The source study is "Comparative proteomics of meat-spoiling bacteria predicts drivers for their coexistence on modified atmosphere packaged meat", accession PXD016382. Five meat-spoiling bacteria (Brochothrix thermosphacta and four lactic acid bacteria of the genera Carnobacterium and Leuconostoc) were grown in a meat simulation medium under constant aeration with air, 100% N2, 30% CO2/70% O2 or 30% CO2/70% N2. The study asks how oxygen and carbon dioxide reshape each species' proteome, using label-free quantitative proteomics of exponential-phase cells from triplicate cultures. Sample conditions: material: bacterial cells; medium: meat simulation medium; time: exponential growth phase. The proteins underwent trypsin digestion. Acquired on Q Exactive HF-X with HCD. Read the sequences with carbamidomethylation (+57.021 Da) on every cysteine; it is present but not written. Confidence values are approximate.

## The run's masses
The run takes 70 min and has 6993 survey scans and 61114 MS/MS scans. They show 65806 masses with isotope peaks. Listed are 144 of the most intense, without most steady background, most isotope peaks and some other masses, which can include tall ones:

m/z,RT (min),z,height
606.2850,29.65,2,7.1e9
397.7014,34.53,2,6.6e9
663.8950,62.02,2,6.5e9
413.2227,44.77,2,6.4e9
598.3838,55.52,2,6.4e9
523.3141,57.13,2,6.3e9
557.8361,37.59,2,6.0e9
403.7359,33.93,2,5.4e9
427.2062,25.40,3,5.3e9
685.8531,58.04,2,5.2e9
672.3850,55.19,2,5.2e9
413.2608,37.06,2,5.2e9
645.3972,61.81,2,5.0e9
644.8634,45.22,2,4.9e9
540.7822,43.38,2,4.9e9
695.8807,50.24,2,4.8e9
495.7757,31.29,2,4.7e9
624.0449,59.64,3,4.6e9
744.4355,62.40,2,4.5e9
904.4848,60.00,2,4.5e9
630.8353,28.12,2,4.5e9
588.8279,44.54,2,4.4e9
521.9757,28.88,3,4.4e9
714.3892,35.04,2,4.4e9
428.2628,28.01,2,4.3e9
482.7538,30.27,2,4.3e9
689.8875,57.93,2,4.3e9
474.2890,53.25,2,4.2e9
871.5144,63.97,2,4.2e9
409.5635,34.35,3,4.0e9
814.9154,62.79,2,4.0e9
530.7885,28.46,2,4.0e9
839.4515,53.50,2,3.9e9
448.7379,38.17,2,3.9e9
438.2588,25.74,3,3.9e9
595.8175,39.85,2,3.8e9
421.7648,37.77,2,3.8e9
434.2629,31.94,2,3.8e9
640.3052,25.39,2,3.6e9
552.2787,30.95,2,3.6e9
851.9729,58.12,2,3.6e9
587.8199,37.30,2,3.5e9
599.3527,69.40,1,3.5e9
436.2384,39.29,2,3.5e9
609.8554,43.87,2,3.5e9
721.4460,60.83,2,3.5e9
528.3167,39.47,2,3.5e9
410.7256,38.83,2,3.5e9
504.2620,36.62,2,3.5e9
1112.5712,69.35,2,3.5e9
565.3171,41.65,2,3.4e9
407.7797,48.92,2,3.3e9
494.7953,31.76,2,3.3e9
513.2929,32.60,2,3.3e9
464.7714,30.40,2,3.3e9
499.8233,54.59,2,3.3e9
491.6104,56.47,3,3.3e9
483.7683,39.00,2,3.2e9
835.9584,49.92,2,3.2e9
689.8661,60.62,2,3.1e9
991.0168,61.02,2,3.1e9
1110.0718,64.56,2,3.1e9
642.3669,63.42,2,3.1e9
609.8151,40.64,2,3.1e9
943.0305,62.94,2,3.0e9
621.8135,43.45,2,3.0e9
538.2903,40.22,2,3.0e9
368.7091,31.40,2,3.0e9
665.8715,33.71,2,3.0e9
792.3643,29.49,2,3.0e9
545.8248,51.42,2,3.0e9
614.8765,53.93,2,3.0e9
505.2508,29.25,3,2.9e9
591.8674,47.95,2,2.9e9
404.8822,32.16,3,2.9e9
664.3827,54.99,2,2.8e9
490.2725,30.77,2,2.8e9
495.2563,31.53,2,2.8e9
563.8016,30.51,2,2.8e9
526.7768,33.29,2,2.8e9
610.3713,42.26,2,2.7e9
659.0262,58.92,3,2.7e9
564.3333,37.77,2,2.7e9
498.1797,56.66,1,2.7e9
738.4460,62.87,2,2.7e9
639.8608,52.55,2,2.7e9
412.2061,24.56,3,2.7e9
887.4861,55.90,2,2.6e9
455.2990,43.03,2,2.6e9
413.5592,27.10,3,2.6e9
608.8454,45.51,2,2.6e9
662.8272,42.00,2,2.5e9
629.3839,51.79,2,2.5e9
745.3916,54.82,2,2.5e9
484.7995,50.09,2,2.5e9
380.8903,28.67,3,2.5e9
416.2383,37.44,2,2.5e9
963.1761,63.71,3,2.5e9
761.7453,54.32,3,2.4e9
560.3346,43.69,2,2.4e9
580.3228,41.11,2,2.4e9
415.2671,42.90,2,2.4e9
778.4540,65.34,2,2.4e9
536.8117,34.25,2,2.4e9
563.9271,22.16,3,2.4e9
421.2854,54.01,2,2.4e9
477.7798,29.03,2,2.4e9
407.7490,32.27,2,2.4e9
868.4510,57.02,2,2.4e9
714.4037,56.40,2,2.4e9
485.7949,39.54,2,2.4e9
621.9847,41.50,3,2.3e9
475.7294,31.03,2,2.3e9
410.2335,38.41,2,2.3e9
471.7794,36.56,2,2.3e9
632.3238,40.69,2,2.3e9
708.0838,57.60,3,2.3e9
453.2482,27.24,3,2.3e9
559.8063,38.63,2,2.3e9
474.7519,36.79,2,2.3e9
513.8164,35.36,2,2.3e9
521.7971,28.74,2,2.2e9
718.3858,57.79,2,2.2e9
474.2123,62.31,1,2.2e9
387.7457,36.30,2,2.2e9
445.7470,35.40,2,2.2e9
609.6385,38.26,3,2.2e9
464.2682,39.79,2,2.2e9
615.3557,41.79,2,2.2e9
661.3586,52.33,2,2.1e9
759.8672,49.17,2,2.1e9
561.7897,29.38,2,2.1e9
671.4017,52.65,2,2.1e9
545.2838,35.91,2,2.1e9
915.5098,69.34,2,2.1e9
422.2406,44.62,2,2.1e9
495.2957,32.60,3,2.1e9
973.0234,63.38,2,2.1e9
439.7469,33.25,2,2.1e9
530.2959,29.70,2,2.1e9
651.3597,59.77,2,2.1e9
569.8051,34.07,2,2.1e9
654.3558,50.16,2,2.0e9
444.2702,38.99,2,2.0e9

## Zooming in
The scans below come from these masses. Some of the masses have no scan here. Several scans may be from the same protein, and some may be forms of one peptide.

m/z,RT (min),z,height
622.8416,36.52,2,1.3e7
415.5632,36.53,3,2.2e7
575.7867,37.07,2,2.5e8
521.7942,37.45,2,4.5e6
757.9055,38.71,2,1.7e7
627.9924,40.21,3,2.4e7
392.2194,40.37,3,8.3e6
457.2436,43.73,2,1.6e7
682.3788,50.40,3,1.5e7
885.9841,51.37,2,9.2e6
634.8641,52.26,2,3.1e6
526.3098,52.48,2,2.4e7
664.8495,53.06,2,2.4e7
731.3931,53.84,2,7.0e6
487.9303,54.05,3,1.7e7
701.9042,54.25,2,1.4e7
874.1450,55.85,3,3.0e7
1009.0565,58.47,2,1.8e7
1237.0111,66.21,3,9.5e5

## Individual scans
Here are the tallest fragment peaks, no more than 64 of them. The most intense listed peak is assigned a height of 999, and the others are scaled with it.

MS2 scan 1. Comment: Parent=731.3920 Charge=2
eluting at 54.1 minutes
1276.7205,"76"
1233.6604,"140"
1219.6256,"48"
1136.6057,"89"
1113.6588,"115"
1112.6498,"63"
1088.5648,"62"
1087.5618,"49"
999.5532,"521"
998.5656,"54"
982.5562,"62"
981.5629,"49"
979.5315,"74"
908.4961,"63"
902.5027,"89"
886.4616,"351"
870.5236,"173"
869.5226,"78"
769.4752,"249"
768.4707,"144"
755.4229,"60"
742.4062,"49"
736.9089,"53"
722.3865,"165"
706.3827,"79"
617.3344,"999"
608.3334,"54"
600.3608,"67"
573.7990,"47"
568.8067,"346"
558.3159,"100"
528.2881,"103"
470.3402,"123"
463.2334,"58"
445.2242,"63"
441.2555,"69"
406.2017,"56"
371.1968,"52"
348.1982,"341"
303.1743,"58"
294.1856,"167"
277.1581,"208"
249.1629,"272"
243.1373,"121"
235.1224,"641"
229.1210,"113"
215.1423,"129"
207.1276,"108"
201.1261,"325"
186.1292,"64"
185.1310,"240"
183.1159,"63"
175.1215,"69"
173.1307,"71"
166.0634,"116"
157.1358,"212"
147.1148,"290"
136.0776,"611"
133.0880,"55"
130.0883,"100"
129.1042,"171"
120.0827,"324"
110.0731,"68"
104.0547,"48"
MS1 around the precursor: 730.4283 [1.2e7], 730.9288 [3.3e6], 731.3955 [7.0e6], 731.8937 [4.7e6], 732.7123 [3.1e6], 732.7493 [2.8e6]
Proposed peptide: EVPHIMQVSFFK
Confidence in the match: very high, 99%
Close rivals: none found
Protein: L-serine deaminase (sdaAB, A0A2R8A0Q3)
Explained peaks: 617.3344 is y_10++ | 235.1224 is int(PH) | 999.5532 is y_8 | 886.4616 is y_7 | 568.8067 is y_9++ | 201.1261 is a_2 | 120.0827 is imm(F) | 147.1148 is y_1 | 277.1581 is y_2-NH3 | 129.1042 is y_1-H2O | 294.1856 is y_2 | 722.3865 is p-H2O++ | 1233.6604 is y_10 | 229.1210 is b_2 | 207.1276 is int(PH-CO) | 528.2881 is y_4 | 558.3159 is b_5-H2O | 130.0883 is y_1-NH3 | 1136.6057 is y_9 | 706.3827 is int(PHIMQV) | 441.2555 is y_3 | 110.0731 is imm(H) | 445.2242 is b_4-H2O | 755.4229 is y_6 | 463.2334 is b_4 | 608.3334 is y_10-H2O++ | 104.0547 is imm(M)
Looks chimeric with: AIYLETPSNPLLK, charge 2, m/z 729.93; its peaks: 185.1310 is b_2 | 348.1982 is b_3 | 470.3402 is y_4 | 768.4707 is y_7 | 869.5226 is y_8 | 998.5656 is y_9

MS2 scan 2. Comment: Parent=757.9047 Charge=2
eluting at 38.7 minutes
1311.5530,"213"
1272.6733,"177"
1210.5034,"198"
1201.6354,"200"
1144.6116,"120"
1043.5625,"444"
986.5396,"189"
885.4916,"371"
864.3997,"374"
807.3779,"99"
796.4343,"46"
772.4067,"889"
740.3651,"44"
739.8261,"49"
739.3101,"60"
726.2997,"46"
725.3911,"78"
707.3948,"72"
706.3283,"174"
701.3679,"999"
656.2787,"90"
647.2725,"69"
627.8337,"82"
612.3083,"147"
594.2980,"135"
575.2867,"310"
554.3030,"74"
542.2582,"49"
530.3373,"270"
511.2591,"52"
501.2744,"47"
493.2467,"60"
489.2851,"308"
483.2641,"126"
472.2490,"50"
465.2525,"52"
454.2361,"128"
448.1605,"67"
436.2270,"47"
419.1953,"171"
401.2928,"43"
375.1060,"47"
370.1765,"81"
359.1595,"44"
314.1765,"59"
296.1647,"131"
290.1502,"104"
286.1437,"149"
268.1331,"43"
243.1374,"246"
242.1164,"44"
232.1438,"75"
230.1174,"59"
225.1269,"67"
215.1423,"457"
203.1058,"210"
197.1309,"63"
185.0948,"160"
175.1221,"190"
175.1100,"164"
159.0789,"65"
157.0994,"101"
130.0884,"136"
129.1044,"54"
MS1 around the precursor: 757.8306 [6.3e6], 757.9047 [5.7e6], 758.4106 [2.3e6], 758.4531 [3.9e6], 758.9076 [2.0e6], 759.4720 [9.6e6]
Proposed peptide: EIAGTGTIAPDGTVGR
Confidence in the match: very high, 99%
Close rivals: none found
Protein: endopeptidase La (CKN69_11155, A0A7Z8G405)
Explained peaks: 701.3679 is y_7 | 772.4067 is y_8 | 215.1423 is a_2 | 1043.5625 is y_11 | 885.4916 is y_9 | 489.2851 is y_5 | 243.1374 is b_2 | 1201.6354 is y_13 | 175.1221 is y_1 | 986.5396 is y_10 | 1272.6733 is y_14 | 612.3083 is b_7-H2O | 296.1647 is b_3-H2O | 454.2361 is b_5-H2O | 1144.6116 is y_12 | 157.0994 is int(VG) | 627.8337 is y_14-H2O++ | 725.3911 is b_8-H2O | 232.1438 is y_2 | 225.1269 is b_2-H2O | 159.0789 is int(GT) | 314.1765 is b_3 | 230.1174 is int(AGT) | 129.1044 is int(VG-CO) | 511.2591 is b_6-H2O | 472.2490 is b_5 | 796.4343 is b_9-H2O

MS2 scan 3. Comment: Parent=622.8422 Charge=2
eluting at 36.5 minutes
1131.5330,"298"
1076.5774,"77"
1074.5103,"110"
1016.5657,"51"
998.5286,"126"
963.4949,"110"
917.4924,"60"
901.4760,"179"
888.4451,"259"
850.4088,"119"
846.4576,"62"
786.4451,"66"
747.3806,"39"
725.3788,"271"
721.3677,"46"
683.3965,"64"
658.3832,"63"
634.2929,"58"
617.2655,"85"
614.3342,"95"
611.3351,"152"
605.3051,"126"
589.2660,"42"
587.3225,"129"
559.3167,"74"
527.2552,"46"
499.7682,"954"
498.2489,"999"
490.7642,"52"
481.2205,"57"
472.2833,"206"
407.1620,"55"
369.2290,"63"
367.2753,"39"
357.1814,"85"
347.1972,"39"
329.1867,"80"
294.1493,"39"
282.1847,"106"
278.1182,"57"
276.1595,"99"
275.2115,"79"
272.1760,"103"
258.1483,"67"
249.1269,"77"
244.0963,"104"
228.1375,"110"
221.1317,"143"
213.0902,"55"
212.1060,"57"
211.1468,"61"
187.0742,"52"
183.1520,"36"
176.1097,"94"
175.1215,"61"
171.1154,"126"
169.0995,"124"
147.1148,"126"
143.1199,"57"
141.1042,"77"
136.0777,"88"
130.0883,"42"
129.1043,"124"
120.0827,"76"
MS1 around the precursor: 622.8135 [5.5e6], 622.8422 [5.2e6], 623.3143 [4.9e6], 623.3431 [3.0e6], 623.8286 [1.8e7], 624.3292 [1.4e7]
Proposed peptide: APLIEMEADKK
Confidence in the match: high, 90%
Close rivals: none found
Protein: endopeptidase La (CKN69_11155, A0A7Z8G405)
Explained peaks: 587.3225 is y_10++ | 147.1148 is y_1 | 169.0995 is b_2 | 129.1043 is y_1-H2O | 850.4088 is y_7 | 963.4949 is y_8 | 282.1847 is b_3 | 275.2115 is y_2 | 141.1042 is a_2 | 1076.5774 is y_9 | 721.3677 is y_6 | 130.0883 is y_1-NH3

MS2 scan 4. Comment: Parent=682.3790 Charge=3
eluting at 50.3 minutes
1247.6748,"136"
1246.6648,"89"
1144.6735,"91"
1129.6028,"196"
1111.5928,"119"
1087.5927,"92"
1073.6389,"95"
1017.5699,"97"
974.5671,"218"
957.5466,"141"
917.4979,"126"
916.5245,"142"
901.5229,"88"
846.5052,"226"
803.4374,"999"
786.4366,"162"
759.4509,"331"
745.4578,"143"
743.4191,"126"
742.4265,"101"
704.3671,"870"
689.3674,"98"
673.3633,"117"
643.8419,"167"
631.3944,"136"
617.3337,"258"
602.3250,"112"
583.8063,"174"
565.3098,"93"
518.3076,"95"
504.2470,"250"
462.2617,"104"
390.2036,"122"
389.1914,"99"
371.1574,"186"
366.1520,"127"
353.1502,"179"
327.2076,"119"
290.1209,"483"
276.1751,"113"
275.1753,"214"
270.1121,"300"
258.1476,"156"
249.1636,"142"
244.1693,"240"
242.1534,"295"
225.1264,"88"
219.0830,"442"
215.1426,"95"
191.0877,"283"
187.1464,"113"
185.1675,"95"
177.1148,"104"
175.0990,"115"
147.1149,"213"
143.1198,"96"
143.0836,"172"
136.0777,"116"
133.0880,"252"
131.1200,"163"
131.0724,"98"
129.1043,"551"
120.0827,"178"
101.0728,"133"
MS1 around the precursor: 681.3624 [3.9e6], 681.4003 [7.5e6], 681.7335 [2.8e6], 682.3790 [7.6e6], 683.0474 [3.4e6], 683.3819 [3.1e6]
Proposed peptide: FKELLQPGDTIVSLNDQK
Confidence in the match: very high, 99%
Close rivals: none found
Protein: endopeptidase La (CKN69_11155, A0A7Z8G405)
Explained peaks: 803.4374 is y_7 | 704.3671 is y_6 | 129.1043 is y_1-H2O | 759.4509 is b_6 | 270.1121 is int(PGD) | 617.3337 is y_5 | 504.2470 is y_4 | 275.1753 is y_2 | 147.1149 is y_1 | 1129.6028 is b_10 | 120.0827 is imm(F) | 643.8419 is y_12++ | 258.1476 is y_2-NH3 | 916.5245 is y_8 | 631.3944 is b_5 | 101.0728 is imm(Q) | 390.2036 is y_3 | 1111.5928 is b_10-H2O | 276.1751 is b_2 | 742.4265 is b_6-NH3 | 1017.5699 is y_9 | 518.3076 is b_4 | 565.3098 is b_10++

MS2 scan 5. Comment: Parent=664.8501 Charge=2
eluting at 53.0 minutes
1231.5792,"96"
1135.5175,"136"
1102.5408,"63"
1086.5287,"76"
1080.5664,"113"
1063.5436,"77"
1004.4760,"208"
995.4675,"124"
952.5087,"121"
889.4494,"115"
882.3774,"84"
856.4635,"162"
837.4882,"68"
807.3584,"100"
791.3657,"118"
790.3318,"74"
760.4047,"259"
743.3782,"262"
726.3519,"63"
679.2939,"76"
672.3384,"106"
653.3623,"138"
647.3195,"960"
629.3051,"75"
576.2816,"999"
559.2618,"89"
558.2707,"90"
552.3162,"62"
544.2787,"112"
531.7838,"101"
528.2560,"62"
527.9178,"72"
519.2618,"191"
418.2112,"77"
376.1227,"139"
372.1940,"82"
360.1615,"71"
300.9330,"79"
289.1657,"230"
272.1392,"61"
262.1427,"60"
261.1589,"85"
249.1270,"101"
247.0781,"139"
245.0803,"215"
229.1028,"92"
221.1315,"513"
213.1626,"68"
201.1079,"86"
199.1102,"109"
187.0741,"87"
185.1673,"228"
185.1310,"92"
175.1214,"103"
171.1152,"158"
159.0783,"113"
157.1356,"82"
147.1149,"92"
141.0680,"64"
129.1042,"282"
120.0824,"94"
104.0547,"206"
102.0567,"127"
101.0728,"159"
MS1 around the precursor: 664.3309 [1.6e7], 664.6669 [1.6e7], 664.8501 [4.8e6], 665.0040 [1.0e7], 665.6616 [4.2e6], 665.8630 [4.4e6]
Proposed peptide: TFQDAITYLEK
Confidence in the match: very high, 99%
Close rivals: none found
Protein: endopeptidase La (CKN69_11155, A0A7Z8G405)
Explained peaks: 221.1315 is a_2 | 129.1042 is y_1-H2O | 101.0728 is imm(Q) | 653.3623 is y_5 | 102.0567 is imm(E) | 952.5087 is y_8 | 1080.5664 is y_9 | 531.7838 is y_9-H2O++ | 249.1270 is b_2 | 120.0824 is imm(F) | 147.1149 is y_1 | 1063.5436 is y_9-NH3 | 360.1615 is b_3-NH3 | 837.4882 is y_7 | 552.3162 is y_4
Looks chimeric with: GESLKPVMDEVQCWADK, charge 3, m/z 664.66; its peaks: 187.0741 is b_2 | 262.1427 is y_2 | 519.2618 is y_4 | 679.2939 is y_5 | 807.3584 is y_6 | 1086.5287 is b_10

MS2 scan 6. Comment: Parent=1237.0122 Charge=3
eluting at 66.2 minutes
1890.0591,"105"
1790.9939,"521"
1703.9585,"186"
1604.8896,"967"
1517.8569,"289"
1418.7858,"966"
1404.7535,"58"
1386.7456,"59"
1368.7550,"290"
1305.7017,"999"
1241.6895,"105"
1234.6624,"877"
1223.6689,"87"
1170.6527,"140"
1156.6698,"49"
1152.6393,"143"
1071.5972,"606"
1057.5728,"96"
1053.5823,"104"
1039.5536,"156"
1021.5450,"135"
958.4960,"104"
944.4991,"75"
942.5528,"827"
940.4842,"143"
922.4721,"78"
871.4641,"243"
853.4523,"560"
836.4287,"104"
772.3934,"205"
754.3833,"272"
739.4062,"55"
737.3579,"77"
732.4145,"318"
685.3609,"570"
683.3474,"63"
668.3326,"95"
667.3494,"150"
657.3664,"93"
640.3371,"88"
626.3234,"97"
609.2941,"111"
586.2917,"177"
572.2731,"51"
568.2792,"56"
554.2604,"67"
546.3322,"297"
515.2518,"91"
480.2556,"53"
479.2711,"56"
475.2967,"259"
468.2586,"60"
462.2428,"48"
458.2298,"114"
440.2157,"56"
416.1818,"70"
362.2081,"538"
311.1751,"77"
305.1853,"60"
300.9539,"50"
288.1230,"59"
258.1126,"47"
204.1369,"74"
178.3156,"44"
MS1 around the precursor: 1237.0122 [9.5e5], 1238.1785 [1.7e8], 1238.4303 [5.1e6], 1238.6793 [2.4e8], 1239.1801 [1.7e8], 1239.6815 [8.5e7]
Proposed peptide: no peptide assigned

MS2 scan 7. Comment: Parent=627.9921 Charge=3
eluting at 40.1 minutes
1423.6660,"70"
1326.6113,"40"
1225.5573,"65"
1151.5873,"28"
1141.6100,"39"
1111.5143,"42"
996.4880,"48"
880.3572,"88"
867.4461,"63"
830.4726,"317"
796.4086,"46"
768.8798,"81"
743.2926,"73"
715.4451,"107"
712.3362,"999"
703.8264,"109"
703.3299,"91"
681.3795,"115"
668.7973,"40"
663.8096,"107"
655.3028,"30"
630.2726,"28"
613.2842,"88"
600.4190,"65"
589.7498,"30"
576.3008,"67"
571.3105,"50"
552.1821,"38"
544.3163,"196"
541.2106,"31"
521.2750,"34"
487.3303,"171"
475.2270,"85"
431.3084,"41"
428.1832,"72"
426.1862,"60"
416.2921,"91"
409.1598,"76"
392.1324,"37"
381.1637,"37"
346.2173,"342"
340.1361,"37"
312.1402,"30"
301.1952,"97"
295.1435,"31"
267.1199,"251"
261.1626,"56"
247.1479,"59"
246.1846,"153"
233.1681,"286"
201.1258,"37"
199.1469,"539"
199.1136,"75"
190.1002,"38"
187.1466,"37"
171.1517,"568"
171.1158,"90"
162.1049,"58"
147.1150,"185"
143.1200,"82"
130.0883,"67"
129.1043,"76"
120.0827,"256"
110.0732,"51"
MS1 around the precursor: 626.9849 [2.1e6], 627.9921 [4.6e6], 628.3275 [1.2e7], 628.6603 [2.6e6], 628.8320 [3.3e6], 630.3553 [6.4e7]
Proposed peptide: VVFIPTNDEADHPNSVK
Confidence in the match: very high, 99%
Close rivals: none found
Protein: L-serine deaminase (sdaAB, A0A2R8A0Q3)
Explained peaks: 712.3362 is y_13++ | 171.1517 is a_2 | 199.1469 is b_2 | 346.2173 is b_3 | 233.1681 is int(FI-CO) | 120.0827 is imm(F) | 544.3163 is y_5 | 147.1150 is y_1 | 246.1846 is y_2 | 681.3795 is y_6 | 703.8264 is y_13-NH3++ | 663.8096 is y_12++ | 703.3299 is y_13-H2O++ | 613.2842 is y_11++ | 768.8798 is y_14++ | 129.1043 is y_1-H2O | 428.1832 is int(PTND) | 1423.6660 is y_13 | 130.0883 is y_1-NH3 | 1225.5573 is y_11 | 867.4461 is y_8 | 247.1479 is int(VF) | 261.1626 is int(FI) | 110.0732 is imm(H) | 996.4880 is y_9 | 796.4086 is y_7 | 1111.5143 is y_10 | 1326.6113 is y_12

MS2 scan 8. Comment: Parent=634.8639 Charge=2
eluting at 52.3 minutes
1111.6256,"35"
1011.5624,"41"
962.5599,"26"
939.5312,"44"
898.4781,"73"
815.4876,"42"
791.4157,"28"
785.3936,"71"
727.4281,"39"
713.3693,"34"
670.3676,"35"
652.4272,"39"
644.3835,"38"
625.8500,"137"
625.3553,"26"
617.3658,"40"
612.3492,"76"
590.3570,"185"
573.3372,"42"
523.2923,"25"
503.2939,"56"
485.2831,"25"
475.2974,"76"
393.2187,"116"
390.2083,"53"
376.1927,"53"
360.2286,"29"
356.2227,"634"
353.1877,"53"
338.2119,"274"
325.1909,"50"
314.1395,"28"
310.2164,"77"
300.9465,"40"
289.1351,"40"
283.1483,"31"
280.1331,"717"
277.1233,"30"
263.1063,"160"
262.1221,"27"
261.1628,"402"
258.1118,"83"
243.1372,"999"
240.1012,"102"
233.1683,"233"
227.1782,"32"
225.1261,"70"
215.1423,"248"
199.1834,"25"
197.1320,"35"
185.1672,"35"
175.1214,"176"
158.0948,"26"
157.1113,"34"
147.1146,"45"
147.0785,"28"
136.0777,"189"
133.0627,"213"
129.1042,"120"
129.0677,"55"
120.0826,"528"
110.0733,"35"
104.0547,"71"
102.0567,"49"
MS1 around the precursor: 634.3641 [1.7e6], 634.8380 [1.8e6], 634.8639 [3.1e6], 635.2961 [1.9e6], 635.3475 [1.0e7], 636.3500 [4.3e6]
Proposed peptide: unassigned

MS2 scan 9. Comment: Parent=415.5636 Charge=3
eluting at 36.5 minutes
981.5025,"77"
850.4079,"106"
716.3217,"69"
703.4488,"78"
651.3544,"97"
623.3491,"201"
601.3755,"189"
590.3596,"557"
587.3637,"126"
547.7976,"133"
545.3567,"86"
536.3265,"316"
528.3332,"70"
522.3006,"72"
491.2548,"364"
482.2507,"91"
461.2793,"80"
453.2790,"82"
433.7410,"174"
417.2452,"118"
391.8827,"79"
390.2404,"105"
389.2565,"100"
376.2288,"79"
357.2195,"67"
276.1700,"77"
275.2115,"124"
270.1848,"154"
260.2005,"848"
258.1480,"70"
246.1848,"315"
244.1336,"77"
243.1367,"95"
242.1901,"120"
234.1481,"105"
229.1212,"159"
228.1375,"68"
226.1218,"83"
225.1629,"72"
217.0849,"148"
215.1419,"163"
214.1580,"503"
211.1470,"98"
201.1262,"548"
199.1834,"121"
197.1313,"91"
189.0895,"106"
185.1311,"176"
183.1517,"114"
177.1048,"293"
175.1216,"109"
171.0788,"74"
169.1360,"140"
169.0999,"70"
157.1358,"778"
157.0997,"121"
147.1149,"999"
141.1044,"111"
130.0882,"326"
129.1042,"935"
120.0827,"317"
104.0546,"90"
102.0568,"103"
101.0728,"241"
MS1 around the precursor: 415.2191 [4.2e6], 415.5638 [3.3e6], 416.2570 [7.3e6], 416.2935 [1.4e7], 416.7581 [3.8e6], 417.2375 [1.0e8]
The same neutral mass as scan 3, in a different charge state and at about the same time. The peaks in common include scan 3's b_2, y_1, y_2 and y_7.
Proposed peptide: APLIEMEADKK
Confidence in the match: very high, 99%
Close rivals: none found
Protein: endopeptidase La (CKN69_11155, A0A7Z8G405)
Explained peaks: 147.1149 is y_1 | 129.1042 is y_1-H2O | 130.0882 is y_1-NH3 | 275.2115 is y_2 | 141.1044 is a_2 | 850.4079 is y_7 | 390.2404 is y_3 | 102.0568 is imm(E) | 482.2507 is y_8++ | 104.0546 is imm(M) | 461.2793 is y_4 | 391.8827 is y_10+++ | 169.0999 is b_2

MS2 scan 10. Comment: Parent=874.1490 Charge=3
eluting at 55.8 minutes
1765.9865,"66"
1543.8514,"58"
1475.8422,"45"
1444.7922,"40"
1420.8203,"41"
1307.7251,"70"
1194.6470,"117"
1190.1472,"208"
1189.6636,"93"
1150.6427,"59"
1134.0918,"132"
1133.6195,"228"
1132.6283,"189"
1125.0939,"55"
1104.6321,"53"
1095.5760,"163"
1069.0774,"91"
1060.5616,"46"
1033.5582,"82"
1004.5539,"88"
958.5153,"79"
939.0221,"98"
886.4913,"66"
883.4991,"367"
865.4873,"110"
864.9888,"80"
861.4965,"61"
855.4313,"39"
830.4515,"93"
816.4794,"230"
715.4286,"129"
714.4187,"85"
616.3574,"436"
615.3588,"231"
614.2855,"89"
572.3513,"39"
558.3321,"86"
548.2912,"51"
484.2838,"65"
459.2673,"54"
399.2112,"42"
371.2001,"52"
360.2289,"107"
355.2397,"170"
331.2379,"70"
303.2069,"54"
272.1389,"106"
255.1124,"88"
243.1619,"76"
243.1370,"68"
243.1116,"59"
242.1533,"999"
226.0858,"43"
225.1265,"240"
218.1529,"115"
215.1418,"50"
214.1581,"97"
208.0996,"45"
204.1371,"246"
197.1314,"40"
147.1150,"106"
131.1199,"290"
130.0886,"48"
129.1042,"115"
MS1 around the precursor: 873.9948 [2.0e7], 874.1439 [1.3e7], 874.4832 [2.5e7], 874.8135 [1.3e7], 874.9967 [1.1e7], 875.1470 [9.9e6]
Proposed peptide: IQLEENQPTFLIVHQDVPGMIAK
Confidence in the match: high, 90%
Close rivals: none found
Protein: L-serine deaminase (sdaAB, A0A2R8A0Q3)
Explained peaks: 242.1533 is b_2 | 616.3574 is y_6 | 883.4991 is y_16++ | 225.1265 is b_2-NH3 | 1190.1472 is y_21++ | 355.2397 is b_3 | 1095.5760 is y_10 | 715.4286 is y_7 | 1194.6470 is y_11 | 129.1042 is y_1-H2O | 218.1529 is y_2 | 147.1150 is y_1 | 939.0221 is y_17-NH3++ | 214.1581 is a_2 | 830.4515 is y_8 | 1069.0774 is y_19++ | 1004.5539 is y_18++ | 958.5153 is y_9 | 331.2379 is y_3 | 1307.7251 is y_12 | 243.1370 is int(LE) | 1765.9865 is y_16 | 484.2838 is b_4 | 243.1116 is int(NQ) | 459.2673 is int(PTFL) | 371.2001 is int(QLE) | 548.2912 is y_10++ | 215.1418 is int(LE-CO) | 130.0886 is y_1-NH3 | 1060.5616 is y_19-NH3++ | 399.2112 is int(PGMI) | 1420.8203 is y_13 | 197.1314 is int(VP) | 855.4313 is b_7 | 572.3513 is int(PTFLI)
Looks chimeric with: DRPIGSFLFVGPTGVGK, charge 2, m/z 873.99; its peaks: 204.1371 is y_2 | 272.1389 is b_2 | 303.2069 is y_3 | 360.2289 is y_4 | 558.3321 is y_6 | 615.3588 is y_7 | 861.4965 is y_9 | 886.4913 is b_8 | 1033.5582 is b_9 | 1132.6283 is b_10 | 1475.8422 is y_15 | 1543.8514 is b_15

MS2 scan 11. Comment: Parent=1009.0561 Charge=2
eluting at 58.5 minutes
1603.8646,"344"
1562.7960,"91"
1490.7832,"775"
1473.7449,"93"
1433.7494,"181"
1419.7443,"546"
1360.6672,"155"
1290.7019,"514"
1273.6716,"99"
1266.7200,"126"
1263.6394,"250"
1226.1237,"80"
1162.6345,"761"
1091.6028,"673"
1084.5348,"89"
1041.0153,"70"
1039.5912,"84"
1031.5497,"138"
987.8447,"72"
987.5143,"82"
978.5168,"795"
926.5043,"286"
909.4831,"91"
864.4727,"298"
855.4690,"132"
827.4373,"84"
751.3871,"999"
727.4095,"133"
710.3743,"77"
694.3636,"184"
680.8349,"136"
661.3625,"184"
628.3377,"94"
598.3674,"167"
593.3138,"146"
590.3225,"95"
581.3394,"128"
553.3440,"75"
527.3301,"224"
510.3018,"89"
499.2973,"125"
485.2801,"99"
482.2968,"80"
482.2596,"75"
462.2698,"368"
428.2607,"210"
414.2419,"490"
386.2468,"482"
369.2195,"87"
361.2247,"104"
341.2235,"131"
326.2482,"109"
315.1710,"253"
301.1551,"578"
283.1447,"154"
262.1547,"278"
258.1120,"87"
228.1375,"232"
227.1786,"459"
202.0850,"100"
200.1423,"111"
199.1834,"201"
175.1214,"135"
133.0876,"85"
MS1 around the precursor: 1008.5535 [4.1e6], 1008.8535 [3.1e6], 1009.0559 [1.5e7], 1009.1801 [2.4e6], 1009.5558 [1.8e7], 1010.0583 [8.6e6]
Proposed peptide: VSNILAEQAINIGTMTVSR
Confidence in the match: very high, 99%
Close rivals: none found
Protein: L-serine deaminase (sdaAB, A0A2R8A0Q3)
Explained peaks: 751.3871 is y_7 | 978.5168 is y_9 | 1490.7832 is y_14 | 1162.6345 is y_11 | 1091.6028 is y_10 | 301.1551 is b_3 | 1419.7443 is y_13 | 1290.7019 is y_12 | 414.2419 is b_4 | 386.2468 is a_4 | 462.2698 is y_4 | 1603.8646 is y_15 | 864.4727 is y_8 | 926.5043 is b_9 | 262.1547 is y_2 | 315.1710 is int(SNI) | 228.1375 is int(NI) | 527.3301 is b_5 | 694.3636 is y_6 | 598.3674 is b_6 | 283.1447 is b_3-H2O | 593.3138 is y_5 | 175.1214 is y_1 | 727.4095 is b_7 | 855.4690 is b_8 | 341.2235 is int(NIL) | 581.3394 is b_6-NH3 | 1266.7200 is b_12 | 200.1423 is int(NI-CO) | 361.2247 is y_3 | 202.0850 is int(SN) | 1273.6716 is y_12-NH3 | 1473.7449 is y_14-NH3 | 909.4831 is b_9-NH3 | 510.3018 is b_5-NH3 | 258.1120 is int(EQ) | 1039.5912 is b_10 | 710.3743 is y_13++
Looks chimeric with: ILVQEGLTMEQIAQSVEK, charge 2, m/z 1008.55; its peaks: 227.1786 is b_2 | 326.2482 is b_3 | 590.3225 is y_5 | 661.3625 is y_6 | 1031.5497 is y_9 | 1263.6394 is y_11 | 1433.7494 is y_13 | 1562.7960 is y_14

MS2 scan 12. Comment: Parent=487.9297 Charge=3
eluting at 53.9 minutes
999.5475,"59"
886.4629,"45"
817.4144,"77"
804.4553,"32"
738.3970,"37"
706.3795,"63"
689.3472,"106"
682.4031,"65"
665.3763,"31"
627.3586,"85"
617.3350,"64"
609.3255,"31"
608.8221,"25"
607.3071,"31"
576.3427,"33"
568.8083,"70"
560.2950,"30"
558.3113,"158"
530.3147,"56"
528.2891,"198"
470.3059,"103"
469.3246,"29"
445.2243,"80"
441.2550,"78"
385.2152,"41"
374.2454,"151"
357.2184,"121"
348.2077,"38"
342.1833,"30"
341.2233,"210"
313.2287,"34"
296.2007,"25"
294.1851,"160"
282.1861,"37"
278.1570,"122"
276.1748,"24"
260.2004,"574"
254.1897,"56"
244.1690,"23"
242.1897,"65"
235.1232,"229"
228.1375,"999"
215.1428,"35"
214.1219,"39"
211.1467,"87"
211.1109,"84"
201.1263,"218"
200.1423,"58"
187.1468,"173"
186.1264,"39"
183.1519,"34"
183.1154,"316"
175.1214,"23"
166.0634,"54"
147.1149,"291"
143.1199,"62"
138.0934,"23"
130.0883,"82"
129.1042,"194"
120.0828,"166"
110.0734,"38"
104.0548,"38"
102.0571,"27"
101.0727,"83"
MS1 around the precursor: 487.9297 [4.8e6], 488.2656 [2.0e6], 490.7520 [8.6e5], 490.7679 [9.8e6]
Same neutral mass as scan 1, in a different charge state and at about the same time. Recurring here: that scan's y_1, y_2, y_3, y_4, y_7, y_8, y_9++ and y_10++.
Proposed peptide: EVPHIMQVSFFK
Confidence in the match: very high, 99%
Close rivals: none found
Protein: L-serine deaminase (sdaAB, A0A2R8A0Q3)
Explained peaks: 147.1149 is y_1 | 201.1263 is a_2 | 528.2891 is y_4 | 129.1042 is y_1-H2O | 120.0828 is imm(F) | 294.1851 is y_2 | 558.3113 is b_5-H2O | 689.3472 is b_6-H2O | 627.3586 is y_5 | 211.1109 is b_2-H2O | 101.0727 is imm(Q) | 130.0883 is y_1-NH3 | 445.2243 is b_4-H2O | 441.2550 is y_3 | 817.4144 is b_7-H2O | 568.8083 is y_9++ | 617.3350 is y_10++ | 706.3795 is int(PHIMQV) | 999.5475 is y_8 | 886.4629 is y_7 | 110.0734 is imm(H) | 348.2077 is int(PHI) | 104.0548 is imm(M) | 738.3970 is y_6-NH3 | 607.3071 is int(PHIMQ) | 609.3255 is y_10-NH3++ isotope | 560.2950 is y_9-NH3++ | 102.0571 is a_1 | 608.8221 is y_10-NH3++ | 276.1748 is y_2-H2O

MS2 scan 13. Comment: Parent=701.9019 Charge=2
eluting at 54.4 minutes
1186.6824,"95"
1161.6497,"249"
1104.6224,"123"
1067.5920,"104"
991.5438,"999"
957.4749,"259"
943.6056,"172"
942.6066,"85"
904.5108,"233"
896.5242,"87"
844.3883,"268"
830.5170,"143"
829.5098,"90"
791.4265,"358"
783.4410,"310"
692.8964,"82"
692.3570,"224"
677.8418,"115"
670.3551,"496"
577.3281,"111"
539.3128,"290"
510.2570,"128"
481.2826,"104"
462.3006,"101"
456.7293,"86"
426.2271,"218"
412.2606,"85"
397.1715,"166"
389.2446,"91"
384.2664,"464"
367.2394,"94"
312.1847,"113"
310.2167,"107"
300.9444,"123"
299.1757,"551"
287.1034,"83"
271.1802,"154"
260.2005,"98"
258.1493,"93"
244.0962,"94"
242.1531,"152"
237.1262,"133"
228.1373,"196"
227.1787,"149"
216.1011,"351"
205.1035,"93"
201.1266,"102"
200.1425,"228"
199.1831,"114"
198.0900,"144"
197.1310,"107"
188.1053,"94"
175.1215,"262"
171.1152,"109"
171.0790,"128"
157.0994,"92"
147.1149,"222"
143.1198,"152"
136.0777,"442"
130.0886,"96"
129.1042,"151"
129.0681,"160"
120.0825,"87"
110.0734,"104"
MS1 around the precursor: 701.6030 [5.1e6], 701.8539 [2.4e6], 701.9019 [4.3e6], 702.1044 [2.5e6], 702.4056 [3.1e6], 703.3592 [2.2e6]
Proposed peptide: AGLGISLVDDTTIK
Confidence in the match: very high, 99%
Close rivals: none found
Protein: endopeptidase La (CKN69_11155, A0A7Z8G405)
Explained peaks: 991.5438 is y_9 | 299.1757 is b_4 | 384.2664 is a_5 | 791.4265 is y_7 | 1161.6497 is y_11 | 904.5108 is y_8 | 692.3570 is y_6 | 147.1149 is y_1 | 228.1373 is int(GLG) | 129.0681 is b_2 | 271.1802 is a_4 | 242.1531 is b_3 | 129.1042 is y_1-H2O | 1104.6224 is y_10 | 577.3281 is y_5 | 481.2826 is b_6-H2O | 462.3006 is y_4 | 260.2005 is y_2 | 130.0886 is y_1-NH3 | 258.1493 is int(GIS) | 412.2606 is b_5 | 692.8964 is p-H2O++

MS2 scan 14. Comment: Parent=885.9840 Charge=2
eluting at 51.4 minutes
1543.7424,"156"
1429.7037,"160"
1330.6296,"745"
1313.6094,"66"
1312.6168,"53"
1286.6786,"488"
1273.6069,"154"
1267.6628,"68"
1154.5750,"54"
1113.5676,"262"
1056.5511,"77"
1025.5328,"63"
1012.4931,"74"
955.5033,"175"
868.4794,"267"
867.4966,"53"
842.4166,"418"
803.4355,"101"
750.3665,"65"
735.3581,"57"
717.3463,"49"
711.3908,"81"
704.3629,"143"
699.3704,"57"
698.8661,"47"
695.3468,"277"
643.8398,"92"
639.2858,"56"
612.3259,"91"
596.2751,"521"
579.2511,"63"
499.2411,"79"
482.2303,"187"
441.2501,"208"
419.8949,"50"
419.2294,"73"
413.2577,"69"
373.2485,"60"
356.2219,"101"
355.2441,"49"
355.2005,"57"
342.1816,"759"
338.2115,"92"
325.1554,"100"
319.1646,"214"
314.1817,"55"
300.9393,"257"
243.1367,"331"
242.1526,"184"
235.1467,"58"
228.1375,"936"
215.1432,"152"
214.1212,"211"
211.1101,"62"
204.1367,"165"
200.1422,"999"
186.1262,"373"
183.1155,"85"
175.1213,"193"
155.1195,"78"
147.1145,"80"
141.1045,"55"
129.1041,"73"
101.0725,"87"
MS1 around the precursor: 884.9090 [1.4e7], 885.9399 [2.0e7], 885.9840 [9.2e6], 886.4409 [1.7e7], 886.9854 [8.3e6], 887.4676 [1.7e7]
Proposed peptide: ELLQPGDTIVSLNDQK selected as M+1
Confidence in the match: moderate, 80%
Close rivals: none found
Protein: endopeptidase La (CKN69_11155, A0A7Z8G405), if the peptide is right
Explained peaks: 1286.6786 is y_12 | 243.1367 is b_2 | 215.1432 is a_2 | 704.3629 is y_6 | 803.4355 is y_7 | 356.2219 is b_3 | 643.8398 is y_12++ | 338.2115 is b_3-H2O | 101.0725 is imm(Q) | 147.1145 is y_1 | 129.1041 is y_1-H2O | 699.3704 is y_13-H2O++ isotope | 698.8661 is y_13-H2O++

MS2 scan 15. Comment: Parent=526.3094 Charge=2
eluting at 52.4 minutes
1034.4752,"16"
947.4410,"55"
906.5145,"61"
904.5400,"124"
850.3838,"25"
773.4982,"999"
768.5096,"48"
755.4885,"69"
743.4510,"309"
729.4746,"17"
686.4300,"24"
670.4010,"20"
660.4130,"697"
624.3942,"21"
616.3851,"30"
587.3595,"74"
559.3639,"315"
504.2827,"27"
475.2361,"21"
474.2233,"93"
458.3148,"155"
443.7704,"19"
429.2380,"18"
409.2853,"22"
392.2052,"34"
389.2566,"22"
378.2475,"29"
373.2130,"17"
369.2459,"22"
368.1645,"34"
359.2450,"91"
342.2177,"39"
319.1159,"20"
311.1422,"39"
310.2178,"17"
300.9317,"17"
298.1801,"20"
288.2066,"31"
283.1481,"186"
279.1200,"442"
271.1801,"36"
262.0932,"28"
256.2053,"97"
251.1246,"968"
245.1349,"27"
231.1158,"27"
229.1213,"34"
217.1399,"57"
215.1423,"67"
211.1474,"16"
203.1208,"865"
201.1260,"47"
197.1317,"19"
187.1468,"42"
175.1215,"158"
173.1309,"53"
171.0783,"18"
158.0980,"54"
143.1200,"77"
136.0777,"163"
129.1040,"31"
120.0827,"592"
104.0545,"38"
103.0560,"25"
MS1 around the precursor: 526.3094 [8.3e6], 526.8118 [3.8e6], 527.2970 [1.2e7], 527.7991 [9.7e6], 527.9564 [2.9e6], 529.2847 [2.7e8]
Proposed peptide: FMLTTVAIR
Confidence in the match: very high, 99%
Close rivals: none found
Protein: endopeptidase La (CKN69_11155, A0A7Z8G405)
Explained peaks: 773.4982 is y_7 | 251.1246 is a_2 | 660.4130 is y_6 | 120.0827 is imm(F) | 279.1200 is b_2 | 559.3639 is y_5 | 175.1215 is y_1 | 458.3148 is y_4 | 904.5400 is y_8 | 359.2450 is y_3 | 755.4885 is y_7-H2O | 215.1423 is int(LT) | 217.1399 is int(ML-CO) | 173.1309 is int(TV-CO) | 201.1260 is int(TV) | 187.1468 is int(LT-CO) | 342.2177 is y_3-NH3 | 104.0545 is imm(M) | 271.1801 is y_2-NH3 | 392.2052 is b_3 | 288.2066 is y_2 | 378.2475 is y_7-H2O++ | 245.1349 is int(ML) | 443.7704 is y_8-H2O++ | 197.1317 is int(LT-H2O) | 373.2130 is int(TTVA)
Looks chimeric with: FYGVEGLIR, charge 2, m/z 527.30; its peaks: 311.1422 is b_2 | 368.1645 is b_3 | 587.3595 is y_5 | 686.4300 is y_6 | 743.4510 is y_7 | 906.5145 is y_8

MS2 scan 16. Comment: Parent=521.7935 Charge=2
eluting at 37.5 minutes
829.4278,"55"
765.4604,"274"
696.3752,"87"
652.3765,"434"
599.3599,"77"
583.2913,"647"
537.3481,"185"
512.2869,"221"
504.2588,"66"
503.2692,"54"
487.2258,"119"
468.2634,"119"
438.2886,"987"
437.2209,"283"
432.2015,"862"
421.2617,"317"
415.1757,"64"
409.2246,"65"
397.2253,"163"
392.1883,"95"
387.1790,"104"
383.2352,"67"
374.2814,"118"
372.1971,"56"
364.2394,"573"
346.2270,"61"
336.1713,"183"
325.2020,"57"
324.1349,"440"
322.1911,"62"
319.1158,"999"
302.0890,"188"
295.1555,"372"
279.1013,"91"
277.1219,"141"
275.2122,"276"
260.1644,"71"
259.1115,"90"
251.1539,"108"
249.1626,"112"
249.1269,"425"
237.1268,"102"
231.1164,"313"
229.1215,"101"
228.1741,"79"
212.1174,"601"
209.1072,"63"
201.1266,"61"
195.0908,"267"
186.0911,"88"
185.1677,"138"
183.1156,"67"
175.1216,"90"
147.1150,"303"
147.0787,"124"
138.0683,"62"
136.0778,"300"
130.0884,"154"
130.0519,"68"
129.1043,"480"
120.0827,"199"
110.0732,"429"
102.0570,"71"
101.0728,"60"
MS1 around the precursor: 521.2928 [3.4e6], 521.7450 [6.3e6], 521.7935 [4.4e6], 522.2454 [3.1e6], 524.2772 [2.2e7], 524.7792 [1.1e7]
Proposed peptide: EFIDYVKK selected as M+1
Confidence in the match: very high, 99%
Close rivals: none found
Protein: endopeptidase La (CKN69_11155, A0A7Z8G405)
Explained peaks: 129.1043 is y_1-H2O | 652.3765 is y_5 | 249.1269 is a_2 | 147.1150 is y_1 | 136.0778 is imm(Y) | 275.2122 is y_2 | 765.4604 is y_6 | 512.2869 is p-H2O++ | 120.0827 is imm(F) | 537.3481 is y_4 | 130.0884 is y_1-NH3 | 277.1219 is b_2 | 487.2258 is b_4-H2O | 374.2814 is y_3 | 392.1883 is int(IDY) | 259.1115 is b_2-H2O | 102.0570 is a_1 | 383.2352 is y_6++ | 372.1971 is b_3-H2O

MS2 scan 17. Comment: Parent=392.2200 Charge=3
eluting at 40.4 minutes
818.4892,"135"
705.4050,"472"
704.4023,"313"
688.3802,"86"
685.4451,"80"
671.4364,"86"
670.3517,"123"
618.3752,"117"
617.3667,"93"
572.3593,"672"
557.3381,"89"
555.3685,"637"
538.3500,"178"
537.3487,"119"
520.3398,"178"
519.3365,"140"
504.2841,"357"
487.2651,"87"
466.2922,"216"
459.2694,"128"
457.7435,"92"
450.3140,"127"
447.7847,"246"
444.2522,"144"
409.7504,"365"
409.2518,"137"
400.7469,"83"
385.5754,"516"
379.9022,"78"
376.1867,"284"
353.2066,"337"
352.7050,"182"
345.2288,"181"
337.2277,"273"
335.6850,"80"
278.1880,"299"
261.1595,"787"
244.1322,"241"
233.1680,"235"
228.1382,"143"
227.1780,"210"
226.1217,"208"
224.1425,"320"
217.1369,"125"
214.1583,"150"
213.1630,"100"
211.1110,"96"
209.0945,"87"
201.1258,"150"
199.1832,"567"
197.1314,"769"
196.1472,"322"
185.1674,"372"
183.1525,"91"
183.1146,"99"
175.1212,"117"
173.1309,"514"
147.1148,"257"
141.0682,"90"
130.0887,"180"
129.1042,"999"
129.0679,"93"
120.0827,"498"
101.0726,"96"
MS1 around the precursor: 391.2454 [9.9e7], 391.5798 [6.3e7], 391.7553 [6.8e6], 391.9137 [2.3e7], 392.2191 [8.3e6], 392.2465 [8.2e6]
Proposed peptide: FLPFHEGVTK
Confidence in the match: high, 85%
Close rivals: none found
Protein: endopeptidase La (CKN69_11155, A0A7Z8G405)
Explained peaks: 129.1042 is y_1-H2O | 261.1595 is b_2 | 120.0827 is imm(F) | 147.1148 is y_1 | 233.1680 is a_2 | 130.0887 is y_1-NH3 | 670.3517 is y_6 | 457.7435 is y_8++ | 487.2651 is b_4-H2O | 335.6850 is y_6++
Looks chimeric with: QLLLSIKDNK, charge 3, m/z 391.25; its peaks: 376.1867 is y_3 | 504.2841 is y_4 | 617.3667 is y_5 | 704.4023 is y_6

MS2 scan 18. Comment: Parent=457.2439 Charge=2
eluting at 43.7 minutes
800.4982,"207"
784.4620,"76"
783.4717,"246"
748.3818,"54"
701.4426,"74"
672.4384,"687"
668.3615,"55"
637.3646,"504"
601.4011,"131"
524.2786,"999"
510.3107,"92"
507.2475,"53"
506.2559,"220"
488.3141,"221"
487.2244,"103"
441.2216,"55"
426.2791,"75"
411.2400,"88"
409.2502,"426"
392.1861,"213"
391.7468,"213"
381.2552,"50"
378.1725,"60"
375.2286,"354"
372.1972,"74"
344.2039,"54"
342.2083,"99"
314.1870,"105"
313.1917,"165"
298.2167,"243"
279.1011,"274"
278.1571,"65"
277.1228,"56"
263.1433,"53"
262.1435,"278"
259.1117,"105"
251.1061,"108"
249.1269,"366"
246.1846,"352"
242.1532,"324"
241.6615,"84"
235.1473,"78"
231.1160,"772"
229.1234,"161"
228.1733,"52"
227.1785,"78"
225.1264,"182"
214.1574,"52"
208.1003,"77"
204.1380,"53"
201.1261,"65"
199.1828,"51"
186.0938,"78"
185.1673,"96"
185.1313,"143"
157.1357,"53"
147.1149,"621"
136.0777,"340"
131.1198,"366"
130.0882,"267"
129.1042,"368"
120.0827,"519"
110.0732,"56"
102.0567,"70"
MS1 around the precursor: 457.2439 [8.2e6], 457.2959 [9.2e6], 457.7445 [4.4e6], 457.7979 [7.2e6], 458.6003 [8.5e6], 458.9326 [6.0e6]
Proposed peptide: EFIDYVK
Confidence in the match: high, 90%
Close rivals: none found
Protein: endopeptidase La (CKN69_11155, A0A7Z8G405)
Explained peaks: 524.2786 is y_4 | 147.1149 is y_1 | 120.0827 is imm(F) | 637.3646 is y_5 | 409.2502 is y_3 | 129.1042 is y_1-H2O | 249.1269 is a_2 | 246.1846 is y_2 | 136.0777 is imm(Y) | 279.1011 is int(DY) | 130.0882 is y_1-NH3 | 392.1861 is int(IDY) | 229.1234 is int(ID) | 251.1061 is int(DY-CO) | 259.1117 is b_2-H2O | 487.2244 is b_4-H2O | 235.1473 is int(YV-CO) | 372.1972 is b_3-H2O | 102.0567 is a_1 | 201.1261 is int(ID-CO) | 378.1725 is int(DYV) | 277.1228 is b_2 | 507.2475 is y_4-NH3 | 263.1433 is int(YV) | 228.1733 is y_2-H2O
Looks chimeric with: IQAIILDK, charge 2, m/z 457.30; its peaks: 242.1532 is b_2 | 262.1435 is y_2 | 313.1917 is b_3 | 375.2286 is y_3 | 426.2791 is b_4 | 488.3141 is y_4 | 601.4011 is y_5 | 672.4384 is y_6 | 800.4982 is y_7

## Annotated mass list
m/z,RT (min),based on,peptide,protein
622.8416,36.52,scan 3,APLIEMEADKK,endopeptidase La (A0A7Z8G405)
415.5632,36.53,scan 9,APLIEMEADKK,endopeptidase La (A0A7Z8G405)
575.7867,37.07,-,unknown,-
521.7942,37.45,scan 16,EFIDYVKK selected as M+1,endopeptidase La (A0A7Z8G405)
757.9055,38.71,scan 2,EIAGTGTIAPDGTVGR,endopeptidase La (A0A7Z8G405)
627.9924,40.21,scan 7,VVFIPTNDEADHPNSVK,sdaAB
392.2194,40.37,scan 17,FLPFHEGVTK,endopeptidase La (A0A7Z8G405)
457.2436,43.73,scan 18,EFIDYVK,endopeptidase La (A0A7Z8G405)
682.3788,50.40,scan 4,FKELLQPGDTIVSLNDQK,endopeptidase La (A0A7Z8G405)
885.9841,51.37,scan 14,ELLQPGDTIVSLNDQK selected as M+1 (uncertain),"endopeptidase La (A0A7Z8G405), if the peptide is right"
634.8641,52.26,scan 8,unknown,-
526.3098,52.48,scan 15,FMLTTVAIR,endopeptidase La (A0A7Z8G405)
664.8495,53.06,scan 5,TFQDAITYLEK,endopeptidase La (A0A7Z8G405)
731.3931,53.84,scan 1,EVPHIMQVSFFK,sdaAB
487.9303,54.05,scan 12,EVPHIMQVSFFK,sdaAB
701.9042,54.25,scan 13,AGLGISLVDDTTIK,endopeptidase La (A0A7Z8G405)
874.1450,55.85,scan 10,IQLEENQPTFLIVHQDVPGMIAK,sdaAB
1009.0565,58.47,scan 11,VSNILAEQAINIGTMTVSR,sdaAB
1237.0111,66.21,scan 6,unknown,-

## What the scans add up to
- Scans 1, 7, 10, 11 and 12: 4 peptides of L-serine deaminase (sdaAB, A0A2R8A0Q3). These scans cover residues 94-110, 142-183 and 210-221 of its 221 residues.
- Scans 2, 3, 4, 5, 9, 13, 15, 16, 17 and 18: 9 peptides of endopeptidase La (CKN69_11155, A0A7Z8G405). These scans cover residues 56-64, 75-84, 142-159, 165-172, 194-218, 257-272 and 334-344 of its 344 residues. Scan 14 may belong here too.